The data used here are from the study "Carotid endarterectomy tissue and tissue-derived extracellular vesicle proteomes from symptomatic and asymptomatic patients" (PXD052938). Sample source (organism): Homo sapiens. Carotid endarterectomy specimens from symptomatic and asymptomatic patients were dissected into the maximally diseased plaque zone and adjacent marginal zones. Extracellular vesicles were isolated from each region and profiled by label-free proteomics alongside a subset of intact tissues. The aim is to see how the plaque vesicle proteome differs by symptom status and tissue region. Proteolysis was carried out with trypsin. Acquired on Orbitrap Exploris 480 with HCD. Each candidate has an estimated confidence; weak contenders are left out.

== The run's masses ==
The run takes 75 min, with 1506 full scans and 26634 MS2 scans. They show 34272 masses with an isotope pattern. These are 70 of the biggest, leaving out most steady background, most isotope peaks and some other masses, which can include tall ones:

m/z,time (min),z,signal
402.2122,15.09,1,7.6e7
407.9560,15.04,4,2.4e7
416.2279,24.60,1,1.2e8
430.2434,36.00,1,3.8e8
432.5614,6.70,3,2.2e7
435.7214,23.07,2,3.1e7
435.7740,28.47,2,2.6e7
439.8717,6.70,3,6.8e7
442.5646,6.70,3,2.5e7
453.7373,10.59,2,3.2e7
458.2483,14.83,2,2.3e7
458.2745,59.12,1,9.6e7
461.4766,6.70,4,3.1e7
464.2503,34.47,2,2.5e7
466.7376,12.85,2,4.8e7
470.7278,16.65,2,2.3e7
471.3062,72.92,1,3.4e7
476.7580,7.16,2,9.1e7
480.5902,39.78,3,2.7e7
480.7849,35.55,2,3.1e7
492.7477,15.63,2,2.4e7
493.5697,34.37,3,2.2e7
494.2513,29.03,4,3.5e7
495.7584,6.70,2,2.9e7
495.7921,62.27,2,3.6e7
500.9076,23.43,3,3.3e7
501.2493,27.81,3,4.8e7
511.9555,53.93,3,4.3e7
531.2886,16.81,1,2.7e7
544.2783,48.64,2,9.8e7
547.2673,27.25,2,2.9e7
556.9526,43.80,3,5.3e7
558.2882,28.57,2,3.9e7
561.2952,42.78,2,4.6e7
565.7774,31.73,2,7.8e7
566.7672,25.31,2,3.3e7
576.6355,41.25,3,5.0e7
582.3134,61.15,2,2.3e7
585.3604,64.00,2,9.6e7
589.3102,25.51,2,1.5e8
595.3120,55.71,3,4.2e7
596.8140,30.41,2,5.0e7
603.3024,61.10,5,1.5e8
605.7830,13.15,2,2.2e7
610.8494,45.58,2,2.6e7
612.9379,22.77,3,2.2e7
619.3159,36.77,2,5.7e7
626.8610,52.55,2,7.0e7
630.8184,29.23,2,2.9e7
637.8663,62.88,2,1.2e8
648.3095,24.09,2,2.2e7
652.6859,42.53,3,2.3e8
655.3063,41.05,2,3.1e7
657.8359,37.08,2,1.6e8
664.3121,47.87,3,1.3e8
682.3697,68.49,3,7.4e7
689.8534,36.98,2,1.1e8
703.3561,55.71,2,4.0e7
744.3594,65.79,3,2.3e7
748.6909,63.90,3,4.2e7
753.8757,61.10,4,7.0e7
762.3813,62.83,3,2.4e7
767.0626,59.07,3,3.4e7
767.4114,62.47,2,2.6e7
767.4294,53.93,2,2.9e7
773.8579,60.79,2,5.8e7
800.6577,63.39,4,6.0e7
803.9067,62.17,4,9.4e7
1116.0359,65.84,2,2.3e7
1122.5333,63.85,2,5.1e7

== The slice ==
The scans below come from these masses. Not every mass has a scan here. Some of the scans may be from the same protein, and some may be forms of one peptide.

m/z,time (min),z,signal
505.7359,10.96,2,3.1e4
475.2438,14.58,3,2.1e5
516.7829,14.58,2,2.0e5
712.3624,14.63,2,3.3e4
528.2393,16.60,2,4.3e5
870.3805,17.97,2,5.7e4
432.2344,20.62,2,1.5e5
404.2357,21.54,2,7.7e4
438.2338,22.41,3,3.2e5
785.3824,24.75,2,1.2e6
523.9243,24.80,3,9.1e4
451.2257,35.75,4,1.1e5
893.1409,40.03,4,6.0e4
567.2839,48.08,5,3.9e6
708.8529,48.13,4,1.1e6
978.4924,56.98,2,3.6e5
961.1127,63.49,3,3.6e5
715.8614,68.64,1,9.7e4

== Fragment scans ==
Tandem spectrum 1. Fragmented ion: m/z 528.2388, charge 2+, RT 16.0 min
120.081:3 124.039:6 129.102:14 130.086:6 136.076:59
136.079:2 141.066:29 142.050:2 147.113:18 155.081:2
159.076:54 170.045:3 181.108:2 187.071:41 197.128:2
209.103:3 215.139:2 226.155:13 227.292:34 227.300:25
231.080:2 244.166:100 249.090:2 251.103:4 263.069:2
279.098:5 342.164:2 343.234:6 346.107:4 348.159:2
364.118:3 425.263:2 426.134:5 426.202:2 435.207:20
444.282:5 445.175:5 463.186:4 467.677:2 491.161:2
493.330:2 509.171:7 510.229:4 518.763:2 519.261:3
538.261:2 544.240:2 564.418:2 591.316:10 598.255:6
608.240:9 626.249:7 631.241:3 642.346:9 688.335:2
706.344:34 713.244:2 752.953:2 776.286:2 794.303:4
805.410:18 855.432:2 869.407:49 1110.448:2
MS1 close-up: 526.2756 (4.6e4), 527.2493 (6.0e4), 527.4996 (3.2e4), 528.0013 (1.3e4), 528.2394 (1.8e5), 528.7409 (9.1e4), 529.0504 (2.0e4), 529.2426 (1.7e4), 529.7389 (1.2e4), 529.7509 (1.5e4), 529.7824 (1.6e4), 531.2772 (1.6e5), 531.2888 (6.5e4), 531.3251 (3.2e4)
What each peak is:
| m/z | ion |
|---|---|
| 129.102 | y1-H2O |
| 130.086 | y1-NH3 |
| 136.076 | imm. Y |
| 147.113 | y1 |
| 159.076 | a2 |
| 187.071 | b2 |
| 197.128 | int. VP |
| 226.155 | y2-H2O |
| 231.080 | int. M[Oxidation]T-H2O |
| 244.166 | y2 |
| 249.090 | int. M[Oxidation]T |
| 251.103 | int. YD-CO |
| 263.069 | int. DM[Oxidation] |
| 279.098 | int. YD |
| 343.234 | y3 |
| 346.107 | int. DM[Oxidation]T-H2O |
| 348.159 | int. M[Oxidation]TV |
| 364.118 | int. DM[Oxidation]T |
| 426.134 | int. YDM[Oxidation] |
| 426.202 | y7-H2O^2+ |
| 435.207 | y7^2+ |
| 444.282 | y4 |
| 463.186 | int. DM[Oxidation]TV |
| 591.316 | y5 |
| 642.346 | y6-CH4SO |
| 688.335 | y6-H2O |
| 706.344 | y6 |
| 713.244 | b6 |
| 794.303 | b7-H2O |
| 805.410 | y7-CH4SO |
| 869.407 | y7 |
Suggested sequence: GEYDM[Oxidation]TVPK (0.99)
From: Neuroblast differentiation-associated protein AHNAK (AHNAK, Q09666)

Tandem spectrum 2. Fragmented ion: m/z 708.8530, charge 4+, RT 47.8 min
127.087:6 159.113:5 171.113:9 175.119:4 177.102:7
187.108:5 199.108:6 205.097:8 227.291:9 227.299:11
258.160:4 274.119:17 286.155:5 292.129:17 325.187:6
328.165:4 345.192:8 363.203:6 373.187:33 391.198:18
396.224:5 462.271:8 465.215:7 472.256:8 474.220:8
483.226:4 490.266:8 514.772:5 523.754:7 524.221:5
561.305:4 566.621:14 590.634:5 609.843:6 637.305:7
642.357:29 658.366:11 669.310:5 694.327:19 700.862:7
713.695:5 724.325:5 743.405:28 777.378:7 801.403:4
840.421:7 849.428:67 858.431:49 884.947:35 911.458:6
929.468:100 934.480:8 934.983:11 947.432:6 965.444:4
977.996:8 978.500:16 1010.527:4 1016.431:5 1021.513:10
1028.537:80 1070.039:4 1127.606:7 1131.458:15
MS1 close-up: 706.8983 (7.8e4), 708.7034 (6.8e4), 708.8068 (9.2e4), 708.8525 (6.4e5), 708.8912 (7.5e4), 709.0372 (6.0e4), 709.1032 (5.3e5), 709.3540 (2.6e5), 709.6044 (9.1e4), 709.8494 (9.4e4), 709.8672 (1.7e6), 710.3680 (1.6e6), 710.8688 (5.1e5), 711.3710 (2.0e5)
What each peak is:
| m/z | ion |
|---|---|
| 396.224 | int. QLGP |
| 474.220 | b11-H2O^2+ |
| 483.226 | b11^2+ |
| 523.754 | b12-H2O^2+ |
| 524.221 | b6 |
| 566.621 | y14^3+ |
| 637.305 | b7 |
| 694.327 | b8 |
| 713.695 | y19^3+ |
| 840.421 | y14-H2O^2+ |
| 849.428 | y14^2+ |
| 884.947 | y15^2+ |
| 934.480 | y16^2+ |
| 934.983 | y16^2+ iso1 |
| 947.432 | b11-H2O |
| 965.444 | b11 |
| 977.996 | y17^2+ |
| 978.500 | y17^2+ iso1 |
| 1021.513 | y18^2+ |
| 1070.039 | y19^2+ |
Suggested sequence: GGHSGQLGPSSVAPSFRPEDELEHLTK (0.90)
From: Lipoma-preferred partner (LPP, Q93052)

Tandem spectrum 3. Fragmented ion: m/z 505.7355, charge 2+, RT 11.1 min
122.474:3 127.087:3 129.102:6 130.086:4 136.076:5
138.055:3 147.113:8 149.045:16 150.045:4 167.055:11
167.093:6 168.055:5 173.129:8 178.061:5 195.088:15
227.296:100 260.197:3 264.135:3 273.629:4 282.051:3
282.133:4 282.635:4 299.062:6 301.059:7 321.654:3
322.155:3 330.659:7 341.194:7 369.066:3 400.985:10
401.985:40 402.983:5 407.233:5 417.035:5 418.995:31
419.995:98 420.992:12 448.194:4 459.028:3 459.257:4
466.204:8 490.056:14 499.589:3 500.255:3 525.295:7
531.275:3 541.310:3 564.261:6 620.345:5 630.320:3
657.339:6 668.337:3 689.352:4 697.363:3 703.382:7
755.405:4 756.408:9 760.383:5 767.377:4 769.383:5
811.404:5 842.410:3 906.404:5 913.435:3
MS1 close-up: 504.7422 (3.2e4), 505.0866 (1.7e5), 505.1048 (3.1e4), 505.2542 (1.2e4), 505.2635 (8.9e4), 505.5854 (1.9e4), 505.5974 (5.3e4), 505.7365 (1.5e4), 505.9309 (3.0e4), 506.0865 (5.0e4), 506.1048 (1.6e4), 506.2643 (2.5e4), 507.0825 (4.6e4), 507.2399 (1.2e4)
What each peak is:
| m/z | ion |
|---|---|
| 129.102 | y1-H2O |
| 130.086 | y1-NH3 |
| 147.113 | y1 |
| 260.197 | y2 |
| 407.233 | y3 |
| 620.345 | y5 |
| 703.382 | y6-CH4SO |
| 767.377 | y6 |
Suggested sequence: NEM[Oxidation]NVM[Oxidation]LK (0.90)
From: Inositol monophosphatase 1 (IMPA1, P29218)

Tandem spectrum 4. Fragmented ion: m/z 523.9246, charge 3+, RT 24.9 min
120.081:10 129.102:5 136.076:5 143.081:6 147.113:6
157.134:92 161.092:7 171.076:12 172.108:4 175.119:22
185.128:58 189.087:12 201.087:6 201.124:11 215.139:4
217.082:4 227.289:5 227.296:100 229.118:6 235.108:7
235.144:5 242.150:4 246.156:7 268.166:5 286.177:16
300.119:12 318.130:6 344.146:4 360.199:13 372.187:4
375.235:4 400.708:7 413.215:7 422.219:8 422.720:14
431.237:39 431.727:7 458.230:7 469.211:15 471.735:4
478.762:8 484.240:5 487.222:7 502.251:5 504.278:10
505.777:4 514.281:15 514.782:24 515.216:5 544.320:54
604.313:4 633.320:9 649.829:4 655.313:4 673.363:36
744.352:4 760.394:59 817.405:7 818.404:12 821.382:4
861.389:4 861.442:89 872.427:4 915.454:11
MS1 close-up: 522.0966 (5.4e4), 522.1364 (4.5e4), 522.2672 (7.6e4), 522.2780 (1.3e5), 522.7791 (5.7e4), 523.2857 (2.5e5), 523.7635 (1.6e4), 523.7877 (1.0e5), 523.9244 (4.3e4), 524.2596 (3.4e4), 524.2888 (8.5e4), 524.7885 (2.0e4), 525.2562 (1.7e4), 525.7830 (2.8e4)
What each peak is:
| m/z | ion |
|---|---|
| 175.119 | y1 |
| 372.187 | y6-H2O^2+ |
| 375.235 | y3 |
| 458.230 | y8^2+ |
| 469.211 | b4-H2O |
| 487.222 | b4 |
| 504.278 | y4 |
| 633.320 | y5 |
| 655.313 | b6 |
| 744.352 | y6-NH3 |
| 818.404 | y7 |
| 915.454 | y8 |
Suggested sequence: EPIM[Oxidation]PAPGQEETVR (0.90)
From: Lipoma-preferred partner (LPP, Q93052)
Probable second peptide in the scan: ALTSELANAR, 2+, precursor 523.29. Ions: b2 185.128, y2 246.156, b3 286.177, y3 360.199, y4 431.237, b5 502.251, y5 544.320, y6 673.363, y7 760.394, y8 861.442

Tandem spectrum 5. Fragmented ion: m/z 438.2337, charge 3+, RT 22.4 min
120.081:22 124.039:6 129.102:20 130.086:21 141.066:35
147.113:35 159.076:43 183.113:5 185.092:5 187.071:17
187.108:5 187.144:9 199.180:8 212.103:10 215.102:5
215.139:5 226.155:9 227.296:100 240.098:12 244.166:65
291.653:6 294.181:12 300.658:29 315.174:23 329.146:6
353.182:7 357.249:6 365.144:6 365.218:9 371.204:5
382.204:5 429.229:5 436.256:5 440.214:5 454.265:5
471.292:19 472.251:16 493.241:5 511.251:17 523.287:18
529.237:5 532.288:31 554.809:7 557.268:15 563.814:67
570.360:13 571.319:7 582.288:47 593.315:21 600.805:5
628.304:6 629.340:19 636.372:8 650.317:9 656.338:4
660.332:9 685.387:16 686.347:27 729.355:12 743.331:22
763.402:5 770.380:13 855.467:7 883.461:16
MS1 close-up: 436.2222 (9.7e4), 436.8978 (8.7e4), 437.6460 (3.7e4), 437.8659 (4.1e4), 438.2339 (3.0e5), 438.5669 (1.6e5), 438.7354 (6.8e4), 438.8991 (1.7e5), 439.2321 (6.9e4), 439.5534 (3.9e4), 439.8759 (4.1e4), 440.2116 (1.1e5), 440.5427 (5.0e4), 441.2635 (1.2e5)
What each peak is:
| m/z | ion |
|---|---|
| 129.102 | y1-H2O |
| 130.086 | y1-NH3 |
| 147.113 | y1 |
| 159.076 | a2 |
| 187.071 | b2 |
| 226.155 | y2-H2O |
| 244.166 | y2 |
| 329.146 | int. DVN |
| 357.249 | y3 |
| 454.265 | y4-NH3 |
| 471.292 | y4 |
| 529.237 | b5 |
| 554.809 | y10-H2O^2+ |
| 563.814 | y10^2+ |
| 570.360 | y5 |
| 628.304 | b6 |
| 685.387 | y6 |
| 743.331 | b7 |
Suggested sequence: GEGREVDVNLPK (0.99)
From: Neuroblast differentiation-associated protein AHNAK (AHNAK, Q09666)

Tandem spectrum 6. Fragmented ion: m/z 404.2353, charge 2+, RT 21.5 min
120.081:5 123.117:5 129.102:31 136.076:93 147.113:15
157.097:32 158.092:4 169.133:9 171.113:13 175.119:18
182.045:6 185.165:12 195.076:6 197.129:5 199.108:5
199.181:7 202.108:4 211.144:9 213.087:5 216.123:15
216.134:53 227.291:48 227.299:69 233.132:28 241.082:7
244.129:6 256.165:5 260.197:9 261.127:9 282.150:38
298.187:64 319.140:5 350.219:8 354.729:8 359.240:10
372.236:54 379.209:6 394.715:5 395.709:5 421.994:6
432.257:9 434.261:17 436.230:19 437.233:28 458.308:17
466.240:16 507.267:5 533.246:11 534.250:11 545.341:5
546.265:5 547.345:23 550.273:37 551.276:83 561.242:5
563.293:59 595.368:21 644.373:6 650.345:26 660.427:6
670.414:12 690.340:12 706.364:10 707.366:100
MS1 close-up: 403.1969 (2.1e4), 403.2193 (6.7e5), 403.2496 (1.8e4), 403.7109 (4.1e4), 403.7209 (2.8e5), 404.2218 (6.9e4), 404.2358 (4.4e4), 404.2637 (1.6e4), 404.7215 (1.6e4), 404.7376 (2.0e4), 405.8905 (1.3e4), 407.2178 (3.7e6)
What each peak is:
| m/z | ion |
|---|---|
| 129.102 | y1-H2O |
| 147.113 | y1 |
| 197.129 | b2-CH4SO |
| 233.132 | a2 |
| 260.197 | y2 |
| 261.127 | b2 |
| 372.236 | prec-CH4SO^2+ |
| 434.261 | y4 |
| 547.345 | y5 |
| 660.427 | y6 |
Suggested sequence: M[Oxidation]LISSIK (0.90)
From: Inositol monophosphatase 1 (IMPA1, P29218)
Probable second peptide in the scan: VGVNGFGR, 2+, precursor 403.22. Ions: b2 157.097, y1 175.119, b3 256.165, y3 379.209, y4 436.230, y5 550.273, y7 706.364

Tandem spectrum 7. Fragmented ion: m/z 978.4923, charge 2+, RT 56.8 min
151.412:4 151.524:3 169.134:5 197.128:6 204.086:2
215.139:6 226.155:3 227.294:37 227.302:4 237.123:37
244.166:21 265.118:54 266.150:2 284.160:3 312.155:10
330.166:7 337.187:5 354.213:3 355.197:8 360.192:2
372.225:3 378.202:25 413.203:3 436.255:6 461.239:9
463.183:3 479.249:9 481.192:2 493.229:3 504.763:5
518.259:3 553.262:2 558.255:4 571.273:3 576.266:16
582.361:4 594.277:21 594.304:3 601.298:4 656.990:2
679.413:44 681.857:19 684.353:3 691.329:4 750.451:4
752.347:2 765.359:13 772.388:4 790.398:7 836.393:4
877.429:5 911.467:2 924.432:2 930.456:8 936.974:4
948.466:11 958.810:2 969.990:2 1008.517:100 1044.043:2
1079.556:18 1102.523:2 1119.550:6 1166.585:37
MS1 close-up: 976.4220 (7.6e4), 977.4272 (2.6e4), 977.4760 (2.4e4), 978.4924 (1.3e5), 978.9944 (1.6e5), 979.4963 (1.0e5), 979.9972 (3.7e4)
What each peak is: no ion series assigned
Suggested sequence: no reliable match

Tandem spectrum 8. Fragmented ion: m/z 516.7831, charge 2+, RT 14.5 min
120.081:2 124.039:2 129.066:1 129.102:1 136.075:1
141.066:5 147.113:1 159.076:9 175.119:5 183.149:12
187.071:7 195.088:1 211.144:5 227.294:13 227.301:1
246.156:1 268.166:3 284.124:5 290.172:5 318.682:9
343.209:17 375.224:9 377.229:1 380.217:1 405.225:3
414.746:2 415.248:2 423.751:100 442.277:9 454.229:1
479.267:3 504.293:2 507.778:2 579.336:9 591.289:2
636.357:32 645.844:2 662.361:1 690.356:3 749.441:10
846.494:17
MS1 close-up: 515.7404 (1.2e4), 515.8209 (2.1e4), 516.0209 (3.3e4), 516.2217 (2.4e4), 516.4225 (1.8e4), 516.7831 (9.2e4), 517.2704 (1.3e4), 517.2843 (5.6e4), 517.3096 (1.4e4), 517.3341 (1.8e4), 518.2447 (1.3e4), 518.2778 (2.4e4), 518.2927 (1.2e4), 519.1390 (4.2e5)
What each peak is:
| m/z | ion |
|---|---|
| 159.076 | a2 |
| 175.119 | y1 |
| 183.149 | int. PL-CO |
| 187.071 | b2 |
| 195.088 | int. GH |
| 211.144 | int. PL |
| 246.156 | y2 |
| 268.166 | int. PLG |
| 284.124 | b3 |
| 290.172 | y5^2+ |
| 318.682 | y6^2+ |
| 343.209 | y3 |
| 375.224 | y7^2+ |
| 405.225 | int. PLGH |
| 423.751 | y8^2+ |
| 442.277 | y4 |
| 454.229 | b5 |
| 479.267 | y9-H2O^2+ |
| 504.293 | int. PLGHV |
| 507.778 | prec-H2O^2+ |
| 579.336 | y5 |
| 591.289 | b6 |
| 636.357 | y6 |
| 662.361 | a7 |
| 690.356 | b7 |
| 749.441 | y7 |
| 846.494 | y8 |
Suggested sequence: GEPLGHVPAR (0.99)
From: Lipoma-preferred partner (LPP, Q93052)

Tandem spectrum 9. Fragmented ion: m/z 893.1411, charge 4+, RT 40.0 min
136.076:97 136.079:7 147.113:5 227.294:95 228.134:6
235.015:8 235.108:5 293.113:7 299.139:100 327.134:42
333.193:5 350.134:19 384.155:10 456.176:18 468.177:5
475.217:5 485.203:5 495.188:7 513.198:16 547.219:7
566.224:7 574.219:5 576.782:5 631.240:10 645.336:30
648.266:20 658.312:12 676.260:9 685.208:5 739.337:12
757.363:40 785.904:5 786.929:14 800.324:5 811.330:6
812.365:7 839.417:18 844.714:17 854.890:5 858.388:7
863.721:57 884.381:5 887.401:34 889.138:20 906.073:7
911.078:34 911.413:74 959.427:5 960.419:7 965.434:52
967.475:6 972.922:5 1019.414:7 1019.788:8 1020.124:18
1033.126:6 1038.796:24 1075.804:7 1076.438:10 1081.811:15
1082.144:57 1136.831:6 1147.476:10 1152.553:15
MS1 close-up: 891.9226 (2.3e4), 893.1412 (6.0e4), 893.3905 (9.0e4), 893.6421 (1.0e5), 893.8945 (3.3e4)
What each peak is:
| m/z | ion |
|---|---|
| 136.076 | imm. Y |
| 147.113 | y1 |
| 235.108 | int. YA |
| 293.113 | int. YE |
| 299.139 | a2 |
| 327.134 | b2 |
| 333.193 | y2 |
| 350.134 | int. YEG |
| 384.155 | int. GYY |
| 456.176 | b3 |
| 485.203 | a4 |
| 495.188 | b4-H2O |
| 513.198 | b4 |
| 576.782 | y10^2+ |
| 645.336 | y5 |
| 648.266 | a5 |
| 658.312 | y11^2+ |
| 676.260 | b5 |
| 757.363 | y13^2+ |
| 812.365 | y22^3+ |
| 839.417 | y7 |
| 844.714 | y23^3+ |
| 858.388 | y15^2+ |
| 863.721 | y24^3+ |
| 887.401 | y25^3+ |
| 911.078 | y26^3+ |
| 911.413 | y26^3+ iso1 |
| 965.434 | y27^3+ |
| 967.475 | y8 |
| 972.922 | y17^2+ |
| 1019.788 | y28^3+ |
| 1020.124 | y28^3+ iso1 |
| 1038.796 | y29^3+ |
| 1081.811 | y30^3+ |
| 1082.144 | y30^3+ iso1 |
| 1152.553 | y10 |
Suggested sequence: YYEGYYAAGPGYGGRNDSDPTYGQQGHPNTWK (0.99)
From: Lipoma-preferred partner (LPP, Q93052)

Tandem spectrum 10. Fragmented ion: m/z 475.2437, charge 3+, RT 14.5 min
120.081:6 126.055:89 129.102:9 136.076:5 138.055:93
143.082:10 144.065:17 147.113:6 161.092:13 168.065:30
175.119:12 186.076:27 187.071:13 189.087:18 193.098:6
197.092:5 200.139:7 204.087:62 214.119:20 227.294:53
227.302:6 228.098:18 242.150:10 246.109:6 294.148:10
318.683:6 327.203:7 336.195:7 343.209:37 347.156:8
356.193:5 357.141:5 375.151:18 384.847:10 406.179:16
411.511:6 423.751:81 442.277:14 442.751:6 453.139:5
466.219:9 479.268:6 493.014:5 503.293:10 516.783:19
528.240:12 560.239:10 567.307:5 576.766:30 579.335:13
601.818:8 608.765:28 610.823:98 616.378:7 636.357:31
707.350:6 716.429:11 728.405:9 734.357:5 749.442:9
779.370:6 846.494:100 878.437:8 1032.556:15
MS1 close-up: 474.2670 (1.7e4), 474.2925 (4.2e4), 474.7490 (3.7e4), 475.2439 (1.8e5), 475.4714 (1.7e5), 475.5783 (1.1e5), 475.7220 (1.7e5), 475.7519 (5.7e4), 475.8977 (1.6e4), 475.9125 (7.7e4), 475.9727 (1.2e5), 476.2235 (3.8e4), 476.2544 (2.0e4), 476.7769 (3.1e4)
What each peak is:
| m/z | ion |
|---|---|
| 138.055 | HexNAc fragment |
| 144.065 | HexNAc fragment |
| 161.092 | a2 |
| 168.065 | HexNAc-2H2O |
| 175.119 | y1 |
| 186.076 | HexNAc-H2O |
| 187.071 | int. GE |
| 189.087 | b2 |
| 204.087 | HexNAc |
| 228.098 | b3-H2O |
| 246.109 | b3 |
| 318.683 | y6^2+ |
| 343.209 | y3 |
| 347.156 | a4 |
| 357.141 | b4-H2O |
| 375.151 | b4 |
| 423.751 | y8^2+ |
| 442.277 | y4 |
| 479.268 | y9-H2O^2+ |
| 516.783 | y10^2+ |
| 567.307 | y11^2+ |
| 579.335 | y5 |
| 610.823 | Y0^2+ |
| 636.357 | y6 |
| 749.442 | y7 |
| 779.370 | b8 |
| 846.494 | y8 |
| 878.437 | b9 |
| 1032.556 | y10 |
Suggested sequence: STGEPLGHVPAR and O-linked sugar of composition HexNAc1 (+203.079 Da), position not fixed by the fragments (0.90)
From: Lipoma-preferred partner (LPP, Q93052)

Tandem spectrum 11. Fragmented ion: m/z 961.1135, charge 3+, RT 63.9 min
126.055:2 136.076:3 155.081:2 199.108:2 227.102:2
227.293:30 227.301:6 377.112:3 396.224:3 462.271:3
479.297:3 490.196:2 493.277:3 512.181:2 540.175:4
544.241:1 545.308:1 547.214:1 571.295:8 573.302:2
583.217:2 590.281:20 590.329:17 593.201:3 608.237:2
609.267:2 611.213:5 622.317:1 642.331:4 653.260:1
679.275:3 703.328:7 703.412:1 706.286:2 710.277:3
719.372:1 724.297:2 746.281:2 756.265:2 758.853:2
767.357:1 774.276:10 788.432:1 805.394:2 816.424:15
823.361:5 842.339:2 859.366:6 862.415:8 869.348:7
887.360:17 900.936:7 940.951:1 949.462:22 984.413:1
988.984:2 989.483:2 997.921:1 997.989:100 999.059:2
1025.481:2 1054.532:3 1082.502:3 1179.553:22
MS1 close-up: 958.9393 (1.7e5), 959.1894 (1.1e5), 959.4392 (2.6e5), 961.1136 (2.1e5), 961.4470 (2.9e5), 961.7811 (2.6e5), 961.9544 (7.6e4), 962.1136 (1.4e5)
What each peak is:
| m/z | ion |
|---|---|
| 136.076 | imm. Y |
| 155.081 | int. PG |
| 199.108 | int. PE-CO |
| 227.102 | int. PE |
| 377.112 | b4 |
| 396.224 | int. PGLQ |
| 462.271 | int. PPPGL |
| 493.277 | int. PPGLQ |
| 512.181 | a5 |
| 540.175 | b5 |
| 544.241 | int. PEPGY |
| 547.214 | b6-CH4SO |
| 571.295 | y5 |
| 583.217 | a6 |
| 590.281 | y11^2+ |
| 590.329 | int. PPPGLQ |
| 593.201 | b6-H2O |
| 609.267 | int. PGYGYA |
| 611.213 | b6 |
| 622.317 | int. PGLQPE |
| 642.331 | y6 |
| 703.328 | y13^2+ |
| 710.277 | b7-CH4SO |
| 746.281 | a7 |
| 756.265 | b7-H2O |
| 767.357 | y14^2+ |
| 774.276 | b7 |
| 805.394 | y7 |
| 823.361 | b8-CH4SO |
| 859.366 | a8 |
| 862.415 | y8 |
| 869.348 | b8-H2O |
| 887.360 | b8 |
| 900.936 | y17^2+ |
| 940.951 | y18-NH3^2+ |
| 949.462 | y18^2+ |
| 984.413 | b9 |
| 988.984 | y19-H2O^2+ |
| 989.483 | y19-NH3^2+ |
| 997.989 | y19^2+ |
| 1025.481 | y9 |
| 1054.532 | y20^2+ |
| 1082.502 | y10 |
| 1179.553 | y11 |
Suggested sequence: GGM[Oxidation]DYAYIPPPGLQPEPGYGYAPNQGR (0.99)
From: Lipoma-preferred partner (LPP, Q93052)

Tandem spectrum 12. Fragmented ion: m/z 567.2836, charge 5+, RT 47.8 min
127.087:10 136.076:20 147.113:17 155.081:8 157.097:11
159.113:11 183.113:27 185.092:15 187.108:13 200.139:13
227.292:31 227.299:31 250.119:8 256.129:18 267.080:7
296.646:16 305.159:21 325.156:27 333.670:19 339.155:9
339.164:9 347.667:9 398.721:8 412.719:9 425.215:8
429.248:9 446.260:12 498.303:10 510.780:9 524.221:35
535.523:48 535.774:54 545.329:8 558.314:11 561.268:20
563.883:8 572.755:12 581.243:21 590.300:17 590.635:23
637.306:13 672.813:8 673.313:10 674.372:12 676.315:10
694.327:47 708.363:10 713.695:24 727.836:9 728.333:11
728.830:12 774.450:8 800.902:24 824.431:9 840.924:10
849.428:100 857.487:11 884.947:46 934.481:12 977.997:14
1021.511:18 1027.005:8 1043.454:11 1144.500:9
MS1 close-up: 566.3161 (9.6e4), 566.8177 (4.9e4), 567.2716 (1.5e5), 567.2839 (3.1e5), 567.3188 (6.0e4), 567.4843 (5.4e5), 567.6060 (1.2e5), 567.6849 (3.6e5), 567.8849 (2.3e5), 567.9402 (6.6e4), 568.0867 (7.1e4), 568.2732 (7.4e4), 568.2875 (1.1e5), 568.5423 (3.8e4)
Same neutral mass as scan 2, at another charge and at about the same time. Recurring here: scan 2's b7, b8, y14^2+, y15^2+, y16^2+, y17^2+, y18^2+ and y19^3+.
What each peak is:
| m/z | ion |
|---|---|
| 147.113 | y1 |
| 256.129 | int. APS |
| 339.155 | b8-NH3^2+ |
| 347.667 | b8^2+ |
| 498.303 | y4 |
| 524.221 | b6 |
| 563.883 | prec-NH3^5+ |
| 590.300 | y15^3+ |
| 590.635 | y15^3+ iso1 |
| 637.306 | b7 |
| 676.315 | b8-H2O |
| 694.327 | b8 |
| 713.695 | y19^3+ |
| 800.902 | y13^2+ |
| 849.428 | y14^2+ |
| 884.947 | y15^2+ |
| 934.481 | y16^2+ |
| 977.997 | y17^2+ |
| 1021.511 | y18^2+ |
Suggested sequence: GGHSGQLGPSSVAPSFRPEDELEHLTK (0.90)
From: Lipoma-preferred partner (LPP, Q93052)

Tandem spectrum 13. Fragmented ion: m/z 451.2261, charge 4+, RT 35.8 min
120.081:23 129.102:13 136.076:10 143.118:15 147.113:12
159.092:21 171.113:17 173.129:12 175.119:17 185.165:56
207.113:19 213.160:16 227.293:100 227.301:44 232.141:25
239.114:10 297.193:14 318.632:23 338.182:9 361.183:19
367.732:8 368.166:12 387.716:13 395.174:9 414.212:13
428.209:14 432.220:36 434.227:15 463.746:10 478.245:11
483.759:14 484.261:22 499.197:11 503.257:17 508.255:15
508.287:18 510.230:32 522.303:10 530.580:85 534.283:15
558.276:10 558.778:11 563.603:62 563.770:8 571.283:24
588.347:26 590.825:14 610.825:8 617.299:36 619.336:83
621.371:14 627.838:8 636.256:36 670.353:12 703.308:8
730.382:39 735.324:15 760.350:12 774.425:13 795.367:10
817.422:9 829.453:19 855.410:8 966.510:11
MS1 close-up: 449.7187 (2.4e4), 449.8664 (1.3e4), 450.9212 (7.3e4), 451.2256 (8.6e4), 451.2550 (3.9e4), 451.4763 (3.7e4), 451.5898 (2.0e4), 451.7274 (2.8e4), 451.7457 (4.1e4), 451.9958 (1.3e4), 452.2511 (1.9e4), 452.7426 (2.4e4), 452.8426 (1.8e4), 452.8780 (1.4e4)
What each peak is: no ion series assigned
Suggested sequence: unassigned

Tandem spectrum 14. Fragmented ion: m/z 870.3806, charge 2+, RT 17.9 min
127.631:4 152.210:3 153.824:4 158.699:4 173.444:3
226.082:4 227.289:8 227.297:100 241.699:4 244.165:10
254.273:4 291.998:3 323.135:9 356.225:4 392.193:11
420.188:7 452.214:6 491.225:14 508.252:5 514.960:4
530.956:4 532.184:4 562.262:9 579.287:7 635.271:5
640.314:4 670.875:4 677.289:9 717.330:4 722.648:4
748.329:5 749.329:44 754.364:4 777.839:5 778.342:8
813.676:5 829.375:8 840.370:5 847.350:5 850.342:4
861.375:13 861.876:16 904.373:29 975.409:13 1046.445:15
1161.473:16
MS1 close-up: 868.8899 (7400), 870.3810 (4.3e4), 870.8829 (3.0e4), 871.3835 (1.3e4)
What each peak is:
| m/z | ion |
|---|---|
| 226.082 | b3-NH3 |
| 244.165 | y2 |
| 323.135 | b4-NH3 |
| 420.188 | b5-NH3 |
| 452.214 | int. PPAAD |
| 491.225 | b6-NH3 |
| 508.252 | b6 |
| 562.262 | b7-NH3 |
| 579.287 | b7 |
| 635.271 | y5 |
| 677.289 | b8-NH3 |
| 717.330 | y15-CH4SO^2+ |
| 748.329 | b9-NH3 |
| 749.329 | y15^2+ |
| 777.839 | y16^2+ |
| 778.342 | y16^2+ iso1 |
| 840.370 | y8-CH4SO |
| 847.350 | y7 |
| 861.375 | prec-H2O^2+ |
| 861.876 | prec-H2O^2+ iso1 |
| 904.373 | y8 |
| 975.409 | y9 |
| 1046.445 | y10 |
| 1161.473 | y11 |
Suggested sequence: QGGPPAADAAGPDDM[Oxidation]EPK (0.99)
From: Sarcospan (SSPN, Q14714)

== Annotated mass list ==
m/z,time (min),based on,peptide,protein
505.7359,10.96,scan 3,NEM[Oxidation]NVM[Oxidation]LK,IMPA1
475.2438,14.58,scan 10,STGEPLGHVPAR with O-linked sugar of composition HexNAc1 (+203.079 Da) (unlocalised),LPP
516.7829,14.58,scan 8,GEPLGHVPAR,LPP
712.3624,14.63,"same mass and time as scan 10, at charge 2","STGEPLGHVPAR and O-linked sugar of composition HexNAc1 (+203.079 Da), position not fixed by the fragments",LPP
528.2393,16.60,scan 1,GEYDM[Oxidation]TVPK,AHNAK
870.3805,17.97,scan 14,QGGPPAADAAGPDDM[Oxidation]EPK,SSPN
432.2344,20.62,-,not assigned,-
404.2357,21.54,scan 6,M[Oxidation]LISSIK,IMPA1
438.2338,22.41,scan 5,GEGREVDVNLPK,AHNAK
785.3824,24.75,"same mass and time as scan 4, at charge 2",EPIM[Oxidation]PAPGQEETVR,LPP
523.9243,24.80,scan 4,EPIM[Oxidation]PAPGQEETVR,LPP
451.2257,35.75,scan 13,not assigned,-
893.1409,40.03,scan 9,YYEGYYAAGPGYGGRNDSDPTYGQQGHPNTWK,LPP
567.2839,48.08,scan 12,GGHSGQLGPSSVAPSFRPEDELEHLTK,LPP
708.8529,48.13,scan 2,GGHSGQLGPSSVAPSFRPEDELEHLTK,LPP
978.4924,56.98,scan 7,not assigned,-
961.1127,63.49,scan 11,GGM[Oxidation]DYAYIPPPGLQPEPGYGYAPNQGR,LPP
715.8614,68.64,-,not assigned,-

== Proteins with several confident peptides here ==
- Scans 1 and 5: 2 peptides of Neuroblast differentiation-associated protein AHNAK (AHNAK, Q09666). These scans cover residues 962-970 and 1269-1280 of its 5890 residues.
- Scans 2, 4, 8, 9, 10, 11 and 12: 6 peptides of Lipoma-preferred partner (LPP, Q93052). These scans cover residues 11-22, 269-327, 372-398 and 541-554 of its 612 residues.
- Scans 3 and 6: 2 peptides of Inositol monophosphatase 1 (IMPA1, P29218). These scans cover residues 29-36 and 53-59 of its 277 residues.